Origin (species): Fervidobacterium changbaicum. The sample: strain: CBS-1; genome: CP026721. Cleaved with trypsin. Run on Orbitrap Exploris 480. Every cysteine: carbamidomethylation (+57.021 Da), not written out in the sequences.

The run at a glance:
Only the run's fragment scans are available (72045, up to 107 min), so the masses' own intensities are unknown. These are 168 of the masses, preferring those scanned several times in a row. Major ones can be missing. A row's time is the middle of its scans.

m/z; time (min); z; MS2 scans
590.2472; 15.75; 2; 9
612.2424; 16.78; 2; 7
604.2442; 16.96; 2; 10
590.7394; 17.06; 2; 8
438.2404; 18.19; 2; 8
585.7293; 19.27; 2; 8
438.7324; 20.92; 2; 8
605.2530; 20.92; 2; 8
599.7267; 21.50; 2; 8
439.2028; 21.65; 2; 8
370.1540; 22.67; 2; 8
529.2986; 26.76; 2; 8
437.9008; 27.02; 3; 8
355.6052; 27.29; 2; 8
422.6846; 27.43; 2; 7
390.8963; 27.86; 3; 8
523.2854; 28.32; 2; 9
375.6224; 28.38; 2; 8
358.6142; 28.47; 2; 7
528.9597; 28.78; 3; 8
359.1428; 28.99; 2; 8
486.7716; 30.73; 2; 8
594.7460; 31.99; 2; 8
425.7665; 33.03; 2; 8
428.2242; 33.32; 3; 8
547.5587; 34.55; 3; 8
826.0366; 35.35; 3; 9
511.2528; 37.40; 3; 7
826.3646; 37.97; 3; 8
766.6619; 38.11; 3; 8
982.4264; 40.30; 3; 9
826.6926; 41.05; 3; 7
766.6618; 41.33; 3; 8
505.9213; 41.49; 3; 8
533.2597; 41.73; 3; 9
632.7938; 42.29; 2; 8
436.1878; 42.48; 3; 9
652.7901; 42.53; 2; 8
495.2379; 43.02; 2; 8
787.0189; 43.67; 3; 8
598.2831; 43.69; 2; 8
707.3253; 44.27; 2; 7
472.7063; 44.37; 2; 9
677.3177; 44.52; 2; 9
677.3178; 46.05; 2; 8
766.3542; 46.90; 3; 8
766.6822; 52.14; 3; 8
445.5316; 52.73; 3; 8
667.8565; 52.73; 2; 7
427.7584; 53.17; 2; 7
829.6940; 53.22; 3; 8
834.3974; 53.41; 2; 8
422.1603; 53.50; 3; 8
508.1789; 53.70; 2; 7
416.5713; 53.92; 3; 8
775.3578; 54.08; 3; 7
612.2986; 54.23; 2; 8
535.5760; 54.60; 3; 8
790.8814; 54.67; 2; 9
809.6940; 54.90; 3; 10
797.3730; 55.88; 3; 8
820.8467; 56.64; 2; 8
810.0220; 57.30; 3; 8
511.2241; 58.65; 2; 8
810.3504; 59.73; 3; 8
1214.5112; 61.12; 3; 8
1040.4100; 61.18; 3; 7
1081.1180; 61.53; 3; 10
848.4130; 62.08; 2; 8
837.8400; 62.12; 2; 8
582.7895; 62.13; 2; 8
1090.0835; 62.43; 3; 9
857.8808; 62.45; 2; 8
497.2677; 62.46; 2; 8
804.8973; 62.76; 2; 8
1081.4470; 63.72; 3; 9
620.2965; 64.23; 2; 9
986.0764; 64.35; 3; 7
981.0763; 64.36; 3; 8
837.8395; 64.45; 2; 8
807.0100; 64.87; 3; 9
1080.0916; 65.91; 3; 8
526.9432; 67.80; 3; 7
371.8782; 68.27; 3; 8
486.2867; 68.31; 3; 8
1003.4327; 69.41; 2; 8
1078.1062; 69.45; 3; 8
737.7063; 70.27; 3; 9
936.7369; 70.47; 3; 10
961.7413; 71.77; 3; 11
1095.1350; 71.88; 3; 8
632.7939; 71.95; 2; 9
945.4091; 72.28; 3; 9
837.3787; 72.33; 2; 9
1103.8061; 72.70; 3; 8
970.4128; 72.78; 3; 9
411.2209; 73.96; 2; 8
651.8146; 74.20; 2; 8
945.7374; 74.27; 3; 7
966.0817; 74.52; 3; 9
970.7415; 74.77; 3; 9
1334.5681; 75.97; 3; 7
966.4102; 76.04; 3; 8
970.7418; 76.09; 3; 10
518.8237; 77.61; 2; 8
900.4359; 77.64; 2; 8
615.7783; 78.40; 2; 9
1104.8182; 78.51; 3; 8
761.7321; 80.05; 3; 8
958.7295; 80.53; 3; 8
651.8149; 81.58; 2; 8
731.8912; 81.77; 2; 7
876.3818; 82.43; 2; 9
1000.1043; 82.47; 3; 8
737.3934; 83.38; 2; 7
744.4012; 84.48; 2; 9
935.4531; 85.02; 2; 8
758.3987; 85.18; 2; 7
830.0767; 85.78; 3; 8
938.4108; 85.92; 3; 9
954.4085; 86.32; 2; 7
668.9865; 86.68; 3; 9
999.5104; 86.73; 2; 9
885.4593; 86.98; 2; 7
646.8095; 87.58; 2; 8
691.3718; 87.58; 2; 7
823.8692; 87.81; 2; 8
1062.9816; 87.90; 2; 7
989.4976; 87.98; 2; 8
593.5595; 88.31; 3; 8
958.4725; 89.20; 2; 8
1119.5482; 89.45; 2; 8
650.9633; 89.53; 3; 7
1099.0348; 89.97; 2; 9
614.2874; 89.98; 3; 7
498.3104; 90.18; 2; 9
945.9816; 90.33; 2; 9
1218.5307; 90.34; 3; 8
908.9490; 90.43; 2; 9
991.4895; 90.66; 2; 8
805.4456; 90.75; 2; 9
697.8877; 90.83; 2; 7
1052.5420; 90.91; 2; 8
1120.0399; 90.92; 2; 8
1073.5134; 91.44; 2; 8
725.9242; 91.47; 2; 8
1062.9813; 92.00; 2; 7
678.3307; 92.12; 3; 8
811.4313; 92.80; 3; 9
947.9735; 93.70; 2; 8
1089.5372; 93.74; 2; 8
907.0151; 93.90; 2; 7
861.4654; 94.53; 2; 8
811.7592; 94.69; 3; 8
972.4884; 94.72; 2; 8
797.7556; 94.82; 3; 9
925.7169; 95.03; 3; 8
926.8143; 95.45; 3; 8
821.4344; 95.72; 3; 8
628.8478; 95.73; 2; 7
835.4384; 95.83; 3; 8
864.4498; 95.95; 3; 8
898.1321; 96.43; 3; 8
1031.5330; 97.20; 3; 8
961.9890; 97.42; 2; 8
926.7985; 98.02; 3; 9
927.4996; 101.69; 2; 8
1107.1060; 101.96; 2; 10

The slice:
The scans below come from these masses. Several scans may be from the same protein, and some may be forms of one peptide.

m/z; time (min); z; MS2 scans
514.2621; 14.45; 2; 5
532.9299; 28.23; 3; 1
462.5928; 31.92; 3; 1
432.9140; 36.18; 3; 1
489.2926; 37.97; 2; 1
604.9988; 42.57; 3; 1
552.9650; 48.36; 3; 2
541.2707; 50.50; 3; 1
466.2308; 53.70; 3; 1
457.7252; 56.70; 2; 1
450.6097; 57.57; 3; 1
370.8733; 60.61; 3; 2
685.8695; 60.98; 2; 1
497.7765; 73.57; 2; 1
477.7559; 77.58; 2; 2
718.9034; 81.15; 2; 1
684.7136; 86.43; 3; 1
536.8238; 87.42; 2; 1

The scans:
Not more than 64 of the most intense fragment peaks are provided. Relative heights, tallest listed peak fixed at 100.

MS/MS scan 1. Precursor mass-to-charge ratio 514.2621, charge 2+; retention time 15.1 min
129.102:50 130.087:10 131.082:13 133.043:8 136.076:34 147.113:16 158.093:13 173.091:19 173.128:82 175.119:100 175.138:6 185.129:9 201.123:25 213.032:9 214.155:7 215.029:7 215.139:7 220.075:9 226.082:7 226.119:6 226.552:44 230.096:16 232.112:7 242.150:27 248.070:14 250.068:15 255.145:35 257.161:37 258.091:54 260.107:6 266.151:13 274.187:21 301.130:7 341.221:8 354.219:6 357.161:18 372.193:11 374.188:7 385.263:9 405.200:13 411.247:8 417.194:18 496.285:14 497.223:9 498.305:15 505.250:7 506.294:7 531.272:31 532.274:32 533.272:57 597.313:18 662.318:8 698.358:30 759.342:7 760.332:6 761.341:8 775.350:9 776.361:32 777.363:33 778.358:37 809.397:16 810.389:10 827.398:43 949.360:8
Proposed sequence: SLETGEHVR 0.99
Source protein: HD domain-containing protein (CBS1_07205, A0ABX5QSQ5)
Labelled peaks:
- 158.09: y1-NH3
- 173.13: a2
- 175.12: y1
- 201.12: b2
- 257.16: y2-NH3
- 274.19: y2
- 405.20: y7-H2O^2
- 411.25: y3
- 597.31: y5
- 698.36: y6
- 809.40: y7-H2O
- 827.40: y7

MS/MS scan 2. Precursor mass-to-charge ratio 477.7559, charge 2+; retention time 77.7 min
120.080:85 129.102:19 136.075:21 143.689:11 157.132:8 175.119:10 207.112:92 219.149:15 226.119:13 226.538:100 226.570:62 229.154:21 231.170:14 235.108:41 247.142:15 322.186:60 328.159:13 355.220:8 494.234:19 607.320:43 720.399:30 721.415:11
Proposed sequence: SFLIGDFR 0.99
Source protein: Fucose 4-O-acetylase (CBS1_06825, A0ABX5QSX0)
Labelled peaks:
- 120.08: imm(F)
- 175.12: y1
- 207.11: a2
- 235.11: b2
- 322.19: y2
- 494.23: y4
- 607.32: y5
- 720.40: y6

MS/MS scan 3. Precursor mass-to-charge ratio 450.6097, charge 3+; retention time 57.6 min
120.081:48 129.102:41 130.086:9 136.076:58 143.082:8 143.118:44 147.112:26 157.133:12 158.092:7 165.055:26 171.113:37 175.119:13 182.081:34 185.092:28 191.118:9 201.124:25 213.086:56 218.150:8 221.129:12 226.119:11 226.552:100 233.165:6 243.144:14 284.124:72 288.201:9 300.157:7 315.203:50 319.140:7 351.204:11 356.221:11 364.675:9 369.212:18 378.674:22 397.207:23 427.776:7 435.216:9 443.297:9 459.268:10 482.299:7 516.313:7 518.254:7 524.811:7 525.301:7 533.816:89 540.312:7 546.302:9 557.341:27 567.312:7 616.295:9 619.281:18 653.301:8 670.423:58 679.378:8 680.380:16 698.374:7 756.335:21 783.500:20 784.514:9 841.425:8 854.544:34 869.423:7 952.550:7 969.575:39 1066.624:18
Proposed sequence: IGIPDAILNKPAK 0.99
Source protein: HD domain-containing protein (CBS1_07205, A0ABX5QSQ5)
Labelled peaks:
- 129.10: y1-H2O
- 130.09: y1-NH3
- 143.12: a2
- 147.11: y1
- 171.11: b2
- 201.12: y2-NH3
- 218.15: y2
- 284.12: internal PDA
- 300.16: internal DAI
- 315.20: y3
- 397.21: internal IPDA
- 427.78: y8^2
- 443.30: y4
- 524.81: y10-H2O^2
- 525.30: y10-NH3^2
- 533.82: y10^2
- 540.31: y5-NH3
- 557.34: y5
- 567.31: b6
- 670.42: y6
- 783.50: y7
- 854.54: y8
- 952.55: y9-NH3
- 969.58: y9
- 1066.62: y10

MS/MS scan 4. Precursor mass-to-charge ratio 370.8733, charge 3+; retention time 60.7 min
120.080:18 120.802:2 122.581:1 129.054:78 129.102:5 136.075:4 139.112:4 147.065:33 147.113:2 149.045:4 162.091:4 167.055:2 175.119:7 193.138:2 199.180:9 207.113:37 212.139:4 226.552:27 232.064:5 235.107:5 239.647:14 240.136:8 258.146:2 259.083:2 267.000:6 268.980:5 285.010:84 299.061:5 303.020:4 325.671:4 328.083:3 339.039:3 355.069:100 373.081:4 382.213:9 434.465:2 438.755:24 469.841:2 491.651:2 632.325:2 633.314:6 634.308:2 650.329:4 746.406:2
Proposed sequence: SFLIGDFRR 0.99
Source protein: Fucose 4-O-acetylase (CBS1_06825, A0ABX5QSX0)
Labelled peaks:
- 120.08: imm(F)
- 175.12: y1
- 207.11: a2
- 235.11: b2
- 239.65: y3^2
- 325.67: y5^2
- 382.21: y6^2
- 438.76: y7^2
- 632.33: y5-H2O

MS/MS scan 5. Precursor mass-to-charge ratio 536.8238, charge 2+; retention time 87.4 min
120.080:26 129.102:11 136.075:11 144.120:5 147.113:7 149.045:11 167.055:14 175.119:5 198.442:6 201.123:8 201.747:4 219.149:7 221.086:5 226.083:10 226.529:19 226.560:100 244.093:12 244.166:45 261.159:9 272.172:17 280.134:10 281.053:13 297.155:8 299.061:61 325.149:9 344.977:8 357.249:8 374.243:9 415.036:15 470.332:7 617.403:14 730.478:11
Proposed sequence: ENVLFLLPK 0.99
Source protein: Fido domain-containing protein (CBS1_08660, A0ABX5QUH5)
Labelled peaks:
- 120.08: imm(F)
- 129.10: y1-H2O
- 147.11: y1
- 226.08: b2-H2O
- 244.09: b2
- 244.17: y2
- 325.15: b3-H2O
- 357.25: y3
- 374.24: internal LFL
- 470.33: y4
- 617.40: y5
- 730.48: y6

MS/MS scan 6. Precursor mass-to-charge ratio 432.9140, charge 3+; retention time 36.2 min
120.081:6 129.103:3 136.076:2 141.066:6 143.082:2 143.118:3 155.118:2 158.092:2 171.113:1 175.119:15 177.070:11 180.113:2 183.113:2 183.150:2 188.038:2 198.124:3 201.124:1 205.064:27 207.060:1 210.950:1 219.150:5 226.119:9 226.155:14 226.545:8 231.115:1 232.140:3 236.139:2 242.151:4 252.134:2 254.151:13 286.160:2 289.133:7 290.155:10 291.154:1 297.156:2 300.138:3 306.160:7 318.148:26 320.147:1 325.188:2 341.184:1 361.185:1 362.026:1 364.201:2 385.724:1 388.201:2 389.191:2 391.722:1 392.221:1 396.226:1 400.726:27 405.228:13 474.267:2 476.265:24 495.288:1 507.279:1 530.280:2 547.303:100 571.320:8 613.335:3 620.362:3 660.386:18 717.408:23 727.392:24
Proposed sequence: GLKGEQIPLEGR 0.90
Source protein: HD domain-containing protein (CBS1_07205, A0ABX5QSQ5)
Labelled peaks:
- 143.12: a2
- 158.09: y1-NH3
- 171.11: b2
- 175.12: y1
- 232.14: y2
- 286.16: y5^2
- 361.19: y3
- 474.27: y4
- 571.32: y5
- 613.34: b6
- 620.36: y11^2
Looks chimeric with: M[+15.9949]GIAAVMR, charge 2, m/z 432.72; its peaks: b2 205.06, y2 306.16, b3 318.15, y3 405.23, y4 476.27, y5 547.30, y6 660.39, y7 717.41

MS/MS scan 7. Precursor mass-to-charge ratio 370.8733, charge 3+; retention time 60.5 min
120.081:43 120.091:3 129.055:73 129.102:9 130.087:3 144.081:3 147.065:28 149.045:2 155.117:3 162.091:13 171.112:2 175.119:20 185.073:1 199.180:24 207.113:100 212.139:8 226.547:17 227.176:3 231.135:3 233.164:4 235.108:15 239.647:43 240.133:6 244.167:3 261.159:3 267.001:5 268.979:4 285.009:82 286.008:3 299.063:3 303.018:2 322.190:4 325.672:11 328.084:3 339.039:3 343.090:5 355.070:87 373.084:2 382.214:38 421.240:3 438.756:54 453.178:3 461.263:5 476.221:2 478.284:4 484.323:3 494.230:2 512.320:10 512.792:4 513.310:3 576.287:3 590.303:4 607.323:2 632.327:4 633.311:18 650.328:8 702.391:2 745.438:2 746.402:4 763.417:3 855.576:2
The same precursor as scan 4 and at about the same time. Recurring here: scan 4's b2, y1, y3^2, y5^2, y6^2 and y7^2.
Proposed sequence: SFLIGDFRR 0.99
Source protein: Fucose 4-O-acetylase (CBS1_06825, A0ABX5QSX0)
Labelled peaks:
- 120.08: imm(F)
- 171.11: internal IG
- 175.12: y1
- 199.18: internal LI-CO
- 207.11: a2
- 227.18: internal LI
- 231.14: y3-NH3^2
- 233.16: internal FL-CO
- 235.11: b2
- 239.65: y3^2
- 261.16: internal FL
- 325.67: y5^2
- 382.21: y6^2
- 438.76: y7^2
- 461.26: y3-NH3
- 476.22: internal GDFR
- 478.28: y3
- 576.29: y4-NH3
- 632.33: y5-H2O
- 633.31: y5-NH3
- 650.33: y5
- 746.40: y6-NH3
- 763.42: y6

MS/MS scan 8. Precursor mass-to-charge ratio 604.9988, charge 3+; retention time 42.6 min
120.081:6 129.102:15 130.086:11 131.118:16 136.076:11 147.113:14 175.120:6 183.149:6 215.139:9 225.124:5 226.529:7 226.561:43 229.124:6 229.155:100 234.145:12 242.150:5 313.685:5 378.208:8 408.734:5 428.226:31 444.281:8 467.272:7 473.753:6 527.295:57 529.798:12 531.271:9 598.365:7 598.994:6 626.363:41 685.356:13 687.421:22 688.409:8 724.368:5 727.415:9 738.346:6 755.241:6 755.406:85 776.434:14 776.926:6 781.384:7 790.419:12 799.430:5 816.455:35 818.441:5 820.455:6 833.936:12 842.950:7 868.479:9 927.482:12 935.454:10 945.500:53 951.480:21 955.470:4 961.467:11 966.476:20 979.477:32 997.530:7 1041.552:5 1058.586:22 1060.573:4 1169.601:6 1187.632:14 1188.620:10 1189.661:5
Proposed sequence: RVGDVVEIEESRPLSK 0.99
Source protein: Small ribosomal subunit protein uS17 (rpsQ, A0ABX5QRH5)
Labelled peaks:
- 120.08: b2-NH3^2
- 129.10: y1-H2O
- 130.09: y1-NH3
- 147.11: y1
- 234.15: y2
- 313.69: b6^2
- 378.21: b7^2
- 408.73: y7^2
- 428.23: b4
- 444.28: y4
- 527.30: b5
- 529.80: y9^2
- 598.37: a6
- 598.99: p-H2O^3
- 626.36: b6
- 685.36: b12^2
- 687.42: y6
- 727.42: a7
- 755.41: b7
- 790.42: b14^2
- 799.43: y7-NH3
- 816.46: y7
- 833.94: b15^2
- 868.48: b8
- 927.48: y8-H2O
- 945.50: y8
- 997.53: b9
- 1041.55: y9-NH3
- 1058.59: y9
- 1169.60: y10-H2O
- 1187.63: y10

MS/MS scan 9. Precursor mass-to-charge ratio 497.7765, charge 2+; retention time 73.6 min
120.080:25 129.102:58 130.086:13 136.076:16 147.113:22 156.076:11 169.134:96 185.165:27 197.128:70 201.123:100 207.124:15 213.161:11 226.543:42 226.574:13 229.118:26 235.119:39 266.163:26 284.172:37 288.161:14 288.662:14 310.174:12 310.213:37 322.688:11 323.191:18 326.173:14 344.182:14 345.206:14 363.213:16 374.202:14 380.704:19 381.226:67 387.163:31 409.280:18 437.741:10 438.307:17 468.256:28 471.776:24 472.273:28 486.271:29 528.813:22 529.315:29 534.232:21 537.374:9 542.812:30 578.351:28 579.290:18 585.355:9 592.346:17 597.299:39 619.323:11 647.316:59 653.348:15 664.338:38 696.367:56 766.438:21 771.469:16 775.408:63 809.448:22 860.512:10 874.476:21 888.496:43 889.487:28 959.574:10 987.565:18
Proposed sequence: DLIETLYK 0.50; or none of these 0.50
Source protein: HD domain-containing protein (CBS1_07205, A0ABX5QSQ5), if the peptide is right
Labelled peaks:
- 129.10: y1-H2O
- 130.09: y1-NH3
- 136.08: imm(Y)
- 147.11: y1
- 201.12: a2
- 229.12: b2
- 310.17: y2
- 653.35: y5
- 766.44: y6

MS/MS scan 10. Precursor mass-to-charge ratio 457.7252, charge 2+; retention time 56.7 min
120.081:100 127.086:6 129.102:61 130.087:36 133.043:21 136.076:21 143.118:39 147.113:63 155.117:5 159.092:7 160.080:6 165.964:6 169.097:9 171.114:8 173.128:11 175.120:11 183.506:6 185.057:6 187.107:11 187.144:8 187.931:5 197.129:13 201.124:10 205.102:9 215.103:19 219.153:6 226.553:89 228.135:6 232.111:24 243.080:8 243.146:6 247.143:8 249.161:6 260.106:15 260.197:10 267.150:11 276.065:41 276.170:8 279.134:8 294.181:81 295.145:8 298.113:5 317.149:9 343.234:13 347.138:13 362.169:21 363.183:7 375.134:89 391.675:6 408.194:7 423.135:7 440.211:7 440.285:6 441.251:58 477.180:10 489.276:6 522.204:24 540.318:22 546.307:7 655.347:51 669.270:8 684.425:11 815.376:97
Proposed sequence: VCDVFFK 0.99
Source protein: HD domain-containing protein (CBS1_07205, A0ABX5QSQ5)
Labelled peaks:
- 120.08: imm(F)
- 129.10: y1-H2O
- 130.09: y1-NH3
- 133.04: imm(C(cam))
- 147.11: y1
- 187.11: internal DV-CO
- 215.10: internal DV
- 232.11: a2
- 247.14: internal VF
- 260.11: b2
- 267.15: internal FF-CO
- 276.07: internal CD
- 276.17: y2-H2O
- 294.18: y2
- 295.15: internal FF
- 347.14: a3
- 362.17: internal DVF
- 375.13: b3
- 408.19: y6^2
- 441.25: y3
- 522.20: internal CDVF
- 540.32: y4
- 655.35: y5
- 815.38: y6

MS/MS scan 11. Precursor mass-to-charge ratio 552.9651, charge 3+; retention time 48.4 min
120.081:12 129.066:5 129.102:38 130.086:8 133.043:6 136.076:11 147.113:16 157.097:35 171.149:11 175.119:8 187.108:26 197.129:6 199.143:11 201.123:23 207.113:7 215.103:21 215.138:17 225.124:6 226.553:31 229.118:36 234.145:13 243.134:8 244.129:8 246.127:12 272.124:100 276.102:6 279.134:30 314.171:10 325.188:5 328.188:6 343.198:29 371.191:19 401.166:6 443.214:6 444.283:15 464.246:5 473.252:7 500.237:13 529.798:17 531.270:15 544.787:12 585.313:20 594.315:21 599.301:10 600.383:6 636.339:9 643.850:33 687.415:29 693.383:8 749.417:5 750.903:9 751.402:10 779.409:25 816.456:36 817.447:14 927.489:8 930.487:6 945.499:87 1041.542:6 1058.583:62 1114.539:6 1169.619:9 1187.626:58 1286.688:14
Relative to scan 8, the neutral mass is about 156.10 Da lighter. Recurring here: that scan's y2, y4, y6, y7, y8, y9, y9^2 and y10. Shifted by that mass: scan 8's b4 to 272.12 (b3 here), b5 to 371.19 (b4 here), b7 to 599.30 (b6 here).
Proposed sequence: VGDVVEIEESRPLSK 0.99
Source protein: Small ribosomal subunit protein uS17 (rpsQ, A0ABX5QRH5)
Labelled peaks:
- 129.10: a2
- 130.09: y1-NH3
- 147.11: y1
- 157.10: b2
- 171.15: internal VV-CO
- 187.11: internal DV-CO
- 199.14: internal VV
- 201.12: internal LS
- 215.10: internal DV
- 215.14: internal EI-CO
- 225.12: internal EI-H2O
- 229.12: internal VE
- 234.15: y2
- 243.13: internal EI
- 244.13: a3
- 272.12: b3
- 314.17: internal DVV
- 328.19: internal VVE
- 343.20: a4
- 371.19: b4
- 443.21: internal DVVE
- 444.28: y4
- 464.25: y8-H2O^2
- 473.25: y8^2
- 529.80: y9^2
- 585.31: y10-H2O^2
- 594.32: y10^2
- 599.30: b6
- 600.38: y5
- 643.85: y11^2
- 687.42: y6
- 693.38: y12^2
- 750.90: y13^2
- 751.40: y13^2+i
- 779.41: y14^2
- 816.46: y7
- 927.49: y8-H2O
- 945.50: y8
- 1058.58: y9
- 1169.62: y10-H2O
- 1187.63: y10
- 1286.69: y11

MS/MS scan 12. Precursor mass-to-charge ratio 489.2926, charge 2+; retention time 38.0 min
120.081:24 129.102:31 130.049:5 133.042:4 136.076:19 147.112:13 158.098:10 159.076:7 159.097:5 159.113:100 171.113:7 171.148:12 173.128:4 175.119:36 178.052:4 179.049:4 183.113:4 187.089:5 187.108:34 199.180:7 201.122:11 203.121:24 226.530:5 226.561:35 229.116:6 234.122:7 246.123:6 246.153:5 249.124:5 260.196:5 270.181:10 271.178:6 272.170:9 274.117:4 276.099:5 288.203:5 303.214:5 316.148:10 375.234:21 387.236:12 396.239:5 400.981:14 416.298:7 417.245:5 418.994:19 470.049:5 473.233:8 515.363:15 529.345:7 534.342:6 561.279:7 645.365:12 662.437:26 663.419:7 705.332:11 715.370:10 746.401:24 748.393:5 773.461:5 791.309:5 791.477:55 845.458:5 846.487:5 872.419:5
Proposed sequence: SVEFVLRK 0.99
Source protein: HD domain-containing protein (CBS1_07205, A0ABX5QSQ5)
Labelled peaks:
- 120.08: imm(F)
- 129.10: y1-H2O
- 147.11: y1
- 159.11: a2
- 187.11: b2
- 303.21: y2
- 316.15: b3
- 387.24: y6-H2O^2
- 396.24: y6^2
- 416.30: y3
- 515.36: y4
- 662.44: y5
- 773.46: y6-H2O
- 791.48: y6

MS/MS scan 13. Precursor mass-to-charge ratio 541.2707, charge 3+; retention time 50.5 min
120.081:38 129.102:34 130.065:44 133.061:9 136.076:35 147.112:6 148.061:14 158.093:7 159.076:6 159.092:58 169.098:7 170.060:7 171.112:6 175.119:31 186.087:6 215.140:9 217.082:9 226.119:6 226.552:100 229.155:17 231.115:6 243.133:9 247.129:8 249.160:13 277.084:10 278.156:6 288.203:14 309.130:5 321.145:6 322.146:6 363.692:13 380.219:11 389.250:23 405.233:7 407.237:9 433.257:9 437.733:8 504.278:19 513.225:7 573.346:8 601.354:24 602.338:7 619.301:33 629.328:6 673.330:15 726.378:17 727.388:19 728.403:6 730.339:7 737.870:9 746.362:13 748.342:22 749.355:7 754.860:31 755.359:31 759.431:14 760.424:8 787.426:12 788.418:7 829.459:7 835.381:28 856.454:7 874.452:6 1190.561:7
Proposed sequence: IYRPAWSEDDTIR 0.99
Source protein: HD domain-containing protein (CBS1_07205, A0ABX5QSQ5)
Labelled peaks:
- 136.08: imm(Y)
- 158.09: y1-NH3
- 159.09: imm(W)
- 169.10: internal PA
- 175.12: y1
- 215.14: internal TI
- 217.08: internal SE
- 249.16: a2
- 288.20: y2
- 389.25: y3
- 433.26: b3
- 437.73: b7^2
- 504.28: y4
- 601.35: b5
- 619.30: y5
- 673.33: y11^2
- 730.34: y6-H2O
- 748.34: y6
- 754.86: y12^2
- 755.36: y12^2+i
- 759.43: a6
- 787.43: b6
- 835.38: y7
- 856.45: b7-H2O
- 874.45: b7

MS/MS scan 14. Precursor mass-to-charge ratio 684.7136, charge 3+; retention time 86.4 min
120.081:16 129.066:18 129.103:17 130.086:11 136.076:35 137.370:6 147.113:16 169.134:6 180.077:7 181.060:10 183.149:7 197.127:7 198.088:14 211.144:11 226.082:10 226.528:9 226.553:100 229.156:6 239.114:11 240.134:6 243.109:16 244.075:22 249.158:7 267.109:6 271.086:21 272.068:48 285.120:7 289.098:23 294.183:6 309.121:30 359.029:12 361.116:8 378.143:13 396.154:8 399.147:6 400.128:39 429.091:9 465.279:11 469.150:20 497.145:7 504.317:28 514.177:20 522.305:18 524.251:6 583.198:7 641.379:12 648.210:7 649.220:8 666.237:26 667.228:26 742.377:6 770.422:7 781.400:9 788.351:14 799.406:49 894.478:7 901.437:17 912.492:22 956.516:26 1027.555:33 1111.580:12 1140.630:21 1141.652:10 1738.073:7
Proposed sequence: HTIIGYNILASVEHPLFK 0.99
Source protein: HD domain-containing protein (CBS1_07205, A0ABX5QSQ5)
Labelled peaks:
- 120.08: imm(F)
- 129.10: y1-H2O
- 130.09: y1-NH3
- 136.08: imm(Y)
- 147.11: y1
- 239.11: b2
- 294.18: y2
- 465.28: b4
- 504.32: y4
- 522.31: b5
- 641.38: y5
- 770.42: y6
- 781.40: b7-H2O
- 799.41: b7
- 894.48: b8-H2O
- 912.49: b8
- 956.52: y8
- 1027.56: y9
- 1140.63: y10

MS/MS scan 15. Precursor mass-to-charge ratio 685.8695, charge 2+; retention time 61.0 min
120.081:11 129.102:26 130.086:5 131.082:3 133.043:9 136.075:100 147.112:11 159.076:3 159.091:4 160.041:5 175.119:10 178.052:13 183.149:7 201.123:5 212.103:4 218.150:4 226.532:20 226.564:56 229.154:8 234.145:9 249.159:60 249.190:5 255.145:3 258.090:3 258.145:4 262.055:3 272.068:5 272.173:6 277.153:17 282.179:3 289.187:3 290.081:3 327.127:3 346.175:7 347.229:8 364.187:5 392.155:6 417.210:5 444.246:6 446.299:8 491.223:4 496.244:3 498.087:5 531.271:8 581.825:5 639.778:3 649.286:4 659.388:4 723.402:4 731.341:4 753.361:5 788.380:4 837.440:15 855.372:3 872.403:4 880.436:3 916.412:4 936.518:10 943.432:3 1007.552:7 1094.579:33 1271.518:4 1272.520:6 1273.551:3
Proposed sequence: YLSAVNNYVLSK 0.99
Source protein: HD domain-containing protein (CBS1_07205, A0ABX5QSQ5)
Labelled peaks:
- 129.10: y1-H2O
- 130.09: y1-NH3
- 131.08: internal SA-CO
- 136.08: imm(Y)
- 147.11: y1
- 159.08: internal SA
- 201.12: internal LS
- 234.15: y2
- 249.16: a2
- 258.15: internal SAV
- 277.15: b2
- 346.18: b3-H2O
- 347.23: y3
- 364.19: b3
- 392.16: internal NNY
- 417.21: b4-H2O
- 446.30: y4
- 491.22: internal VNNY
- 723.40: y6
- 837.44: y7
- 936.52: y8
- 1007.55: y9
- 1094.58: y10

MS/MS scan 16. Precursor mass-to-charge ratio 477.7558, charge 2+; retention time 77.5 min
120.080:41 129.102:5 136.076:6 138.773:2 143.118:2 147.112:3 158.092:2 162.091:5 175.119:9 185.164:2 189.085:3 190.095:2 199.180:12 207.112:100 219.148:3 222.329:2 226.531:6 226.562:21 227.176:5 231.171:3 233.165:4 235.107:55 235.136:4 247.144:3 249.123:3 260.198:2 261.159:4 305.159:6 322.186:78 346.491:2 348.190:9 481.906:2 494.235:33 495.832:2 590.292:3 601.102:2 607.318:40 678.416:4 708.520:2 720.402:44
The same precursor as scan 2 and at about the same time. The peaks in common include that scan's b2, y1, y2, y4, y5 and y6.
Proposed sequence: SFLIGDFR 0.99
Source protein: Fucose 4-O-acetylase (CBS1_06825, A0ABX5QSX0)
Labelled peaks:
- 120.08: imm(F)
- 158.09: y1-NH3
- 175.12: y1
- 199.18: internal LI-CO
- 207.11: a2
- 227.18: internal LI
- 233.17: internal FL-CO
- 235.11: b2
- 261.16: internal FL
- 305.16: y2-NH3
- 322.19: y2
- 348.19: b3
- 494.24: y4
- 590.29: y5-NH3
- 607.32: y5
- 720.40: y6

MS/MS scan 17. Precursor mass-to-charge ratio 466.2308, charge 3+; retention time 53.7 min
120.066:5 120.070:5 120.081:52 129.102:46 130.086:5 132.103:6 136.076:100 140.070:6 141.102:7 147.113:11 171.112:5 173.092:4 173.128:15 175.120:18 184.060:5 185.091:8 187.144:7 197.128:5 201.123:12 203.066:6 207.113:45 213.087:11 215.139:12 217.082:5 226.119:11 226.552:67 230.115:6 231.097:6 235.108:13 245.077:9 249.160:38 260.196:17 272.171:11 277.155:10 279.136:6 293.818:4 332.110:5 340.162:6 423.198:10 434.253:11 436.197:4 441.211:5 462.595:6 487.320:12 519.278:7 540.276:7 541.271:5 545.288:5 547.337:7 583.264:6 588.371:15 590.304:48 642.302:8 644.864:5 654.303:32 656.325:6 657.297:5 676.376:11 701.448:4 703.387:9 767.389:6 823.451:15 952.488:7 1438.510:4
Proposed sequence: LSDEEFEIMKR 0.99
Source protein: HD domain-containing protein (CBS1_07205, A0ABX5QSQ5)
Labelled peaks:
- 120.08: imm(F)
- 173.13: a2
- 175.12: y1
- 201.12: b2
- 434.25: y3
- 541.27: y8^2
- 547.34: y4
- 642.30: y10^2
- 676.38: y5
- 823.45: y6
- 952.49: y7

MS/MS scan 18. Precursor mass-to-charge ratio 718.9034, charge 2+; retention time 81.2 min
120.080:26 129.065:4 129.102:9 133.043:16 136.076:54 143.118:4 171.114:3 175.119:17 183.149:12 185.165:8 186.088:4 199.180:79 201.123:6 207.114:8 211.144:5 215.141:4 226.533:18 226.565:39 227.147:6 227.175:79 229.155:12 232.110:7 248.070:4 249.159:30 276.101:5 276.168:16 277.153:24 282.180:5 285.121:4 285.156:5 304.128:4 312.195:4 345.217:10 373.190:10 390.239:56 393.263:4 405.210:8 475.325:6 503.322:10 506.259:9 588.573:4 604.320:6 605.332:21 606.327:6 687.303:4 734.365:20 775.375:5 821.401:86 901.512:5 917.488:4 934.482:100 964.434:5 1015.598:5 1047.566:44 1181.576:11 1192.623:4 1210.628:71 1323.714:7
Proposed sequence: IIYIISEVTETR 0.99
Source protein: HD domain-containing protein (CBS1_07205, A0ABX5QSQ5)
Labelled peaks:
- 136.08: imm(Y)
- 175.12: y1
- 199.18: a2
- 201.12: internal IS
- 227.18: b2
- 249.16: internal IY-CO
- 276.17: y2
- 277.15: internal IY
- 390.24: b3
- 405.21: y3
- 475.33: a4
- 503.32: b4
- 506.26: y4
- 605.33: y5
- 734.37: y6
- 821.40: y7
- 934.48: y8
- 1047.57: y9
- 1192.62: y10-H2O
- 1210.63: y10
- 1323.71: y11

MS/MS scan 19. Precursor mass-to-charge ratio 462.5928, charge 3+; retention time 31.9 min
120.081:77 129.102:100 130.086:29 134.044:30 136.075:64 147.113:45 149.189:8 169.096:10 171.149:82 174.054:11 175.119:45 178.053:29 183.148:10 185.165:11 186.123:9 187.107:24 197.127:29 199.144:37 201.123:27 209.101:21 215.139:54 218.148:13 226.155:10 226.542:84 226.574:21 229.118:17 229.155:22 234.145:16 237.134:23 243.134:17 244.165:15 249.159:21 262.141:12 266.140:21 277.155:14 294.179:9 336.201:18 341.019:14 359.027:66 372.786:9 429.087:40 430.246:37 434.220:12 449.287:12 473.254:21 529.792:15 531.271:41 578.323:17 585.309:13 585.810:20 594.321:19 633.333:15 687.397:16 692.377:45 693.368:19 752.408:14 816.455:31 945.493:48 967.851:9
Compared with scan 11, this peptide measures about 271.12 Da lighter. The peaks in common include that scan's y1, y2, y7, y8, y8^2, y9^2 and y10^2.
Proposed sequence: VVEIEESRPLSK 0.99
Source protein: Small ribosomal subunit protein uS17 (rpsQ, A0ABX5QRH5)
Labelled peaks:
- 129.10: y1-H2O
- 130.09: y1-NH3
- 147.11: y1
- 171.15: a2
- 199.14: b2
- 234.15: y2
- 473.25: y8^2
- 529.79: y9^2
- 585.31: y10-H2O^2
- 585.81: y10-NH3^2
- 594.32: y10^2
- 816.46: y7
- 945.49: y8

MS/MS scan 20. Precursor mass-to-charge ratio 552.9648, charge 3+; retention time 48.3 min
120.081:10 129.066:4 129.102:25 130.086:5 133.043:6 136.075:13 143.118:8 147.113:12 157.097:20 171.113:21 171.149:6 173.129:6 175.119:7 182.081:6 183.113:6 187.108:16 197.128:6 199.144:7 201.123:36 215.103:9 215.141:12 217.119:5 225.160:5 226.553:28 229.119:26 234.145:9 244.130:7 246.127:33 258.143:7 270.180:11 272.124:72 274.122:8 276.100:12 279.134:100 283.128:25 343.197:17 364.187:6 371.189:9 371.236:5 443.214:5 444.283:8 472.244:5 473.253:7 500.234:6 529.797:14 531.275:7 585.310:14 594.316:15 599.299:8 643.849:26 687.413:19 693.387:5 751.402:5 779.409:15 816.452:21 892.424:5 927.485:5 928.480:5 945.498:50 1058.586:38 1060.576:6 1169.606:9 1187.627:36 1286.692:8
Same precursor as scan 11 and at about the same time. The peaks in common include scan 11's y9, y9^2, y10, y10^2, y11, y11^2, y12^2 and y14^2.
Proposed sequence: VGDVVEIEESRPLSK 0.99
Source protein: Small ribosomal subunit protein uS17 (rpsQ, A0ABX5QRH5)
Labelled peaks:
- 129.10: a2
- 130.09: y1-NH3
- 147.11: y1
- 157.10: b2
- 171.15: internal VV-CO
- 173.13: internal LS-CO
- 183.11: internal LS-H2O
- 187.11: internal DV-CO
- 199.14: internal VV
- 201.12: internal LS
- 215.10: internal DV
- 217.12: y2-NH3
- 229.12: internal VE
- 234.15: y2
- 244.13: a3
- 272.12: b3
- 343.20: a4
- 371.19: b4
- 443.21: internal DVVE
- 444.28: y4
- 473.25: y8^2
- 529.80: y9^2
- 585.31: y10-H2O^2
- 594.32: y10^2
- 599.30: b6
- 643.85: y11^2
- 687.41: y6
- 693.39: y12^2
- 779.41: y14^2
- 816.45: y7
- 927.49: y8-H2O
- 928.48: y8-NH3
- 945.50: y8
- 1058.59: y9
- 1169.61: y10-H2O
- 1187.63: y10
- 1286.69: y11

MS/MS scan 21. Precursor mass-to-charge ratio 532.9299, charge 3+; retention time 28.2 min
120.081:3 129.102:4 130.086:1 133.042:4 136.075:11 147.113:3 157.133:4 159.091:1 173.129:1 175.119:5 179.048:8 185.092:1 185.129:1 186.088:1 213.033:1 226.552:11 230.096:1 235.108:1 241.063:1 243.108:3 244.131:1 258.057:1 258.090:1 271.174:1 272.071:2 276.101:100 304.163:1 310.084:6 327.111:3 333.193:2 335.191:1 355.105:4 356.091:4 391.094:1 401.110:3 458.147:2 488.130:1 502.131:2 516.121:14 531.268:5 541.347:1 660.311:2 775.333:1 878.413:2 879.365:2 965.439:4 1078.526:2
Proposed sequence: YGNAIISSEEEEKK 0.85; or none of these 0.15
Source protein: Fido domain-containing protein (CBS1_08660, A0ABX5QUH5)
Labelled peaks:
- 129.10: y1-H2O
- 130.09: y1-NH3
- 136.08: imm(Y)
- 147.11: y1
- 878.41: y7
- 965.44: y8
- 1078.53: y9

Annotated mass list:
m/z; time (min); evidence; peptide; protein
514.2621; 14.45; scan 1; SLETGEHVR; HD domain-containing protein (A0ABX5QSQ5)
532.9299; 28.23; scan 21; YGNAIISSEEEEKK; Fido domain-containing protein (A0ABX5QUH5)
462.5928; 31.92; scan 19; VVEIEESRPLSK; rpsQ
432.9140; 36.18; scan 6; GLKGEQIPLEGR; HD domain-containing protein (A0ABX5QSQ5)
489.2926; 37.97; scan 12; SVEFVLRK; HD domain-containing protein (A0ABX5QSQ5)
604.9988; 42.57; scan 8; RVGDVVEIEESRPLSK; rpsQ
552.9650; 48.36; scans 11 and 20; VGDVVEIEESRPLSK; rpsQ
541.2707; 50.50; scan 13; IYRPAWSEDDTIR; HD domain-containing protein (A0ABX5QSQ5)
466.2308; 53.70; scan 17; LSDEEFEIMKR; HD domain-containing protein (A0ABX5QSQ5)
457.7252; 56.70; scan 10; VCDVFFK; HD domain-containing protein (A0ABX5QSQ5)
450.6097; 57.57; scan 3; IGIPDAILNKPAK; HD domain-containing protein (A0ABX5QSQ5)
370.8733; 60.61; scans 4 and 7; SFLIGDFRR; Fucose 4-O-acetylase (A0ABX5QSX0)
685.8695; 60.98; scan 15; YLSAVNNYVLSK; HD domain-containing protein (A0ABX5QSQ5)
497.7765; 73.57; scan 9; DLIETLYK (only a guess); HD domain-containing protein (A0ABX5QSQ5), if the peptide is right
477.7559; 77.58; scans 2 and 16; SFLIGDFR; Fucose 4-O-acetylase (A0ABX5QSX0)
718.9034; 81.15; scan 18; IIYIISEVTETR; HD domain-containing protein (A0ABX5QSQ5)
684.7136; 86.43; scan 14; HTIIGYNILASVEHPLFK; HD domain-containing protein (A0ABX5QSQ5)
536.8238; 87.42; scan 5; ENVLFLLPK; Fido domain-containing protein (A0ABX5QUH5)

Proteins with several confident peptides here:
- Scans 1, 3, 6, 10, 12, 13, 14, 15, 17 and 18: 10 peptides of HD domain-containing protein (CBS1_07205, A0ABX5QSQ5). These scans cover residues 226-233, 264-275, 284-304, 339-380, 401-412, 428-440 and 454-460 of its 473 residues. Scan 9 may belong here too.
- Scans 2, 4, 7 and 16: 2 peptides of Fucose 4-O-acetylase (CBS1_06825, A0ABX5QSX0). These scans cover residues 319-327 of its 333 residues.
- Scans 5 and 21: 2 peptides of Fido domain-containing protein (CBS1_08660, A0ABX5QUH5). These scans cover residues 124-132 and 238-251 of its 388 residues.
- Scans 8, 11, 19 and 20: 3 peptides of Small ribosomal subunit protein uS17 (rpsQ, A0ABX5QRH5). These scans cover residues 52-67 of its 102 residues.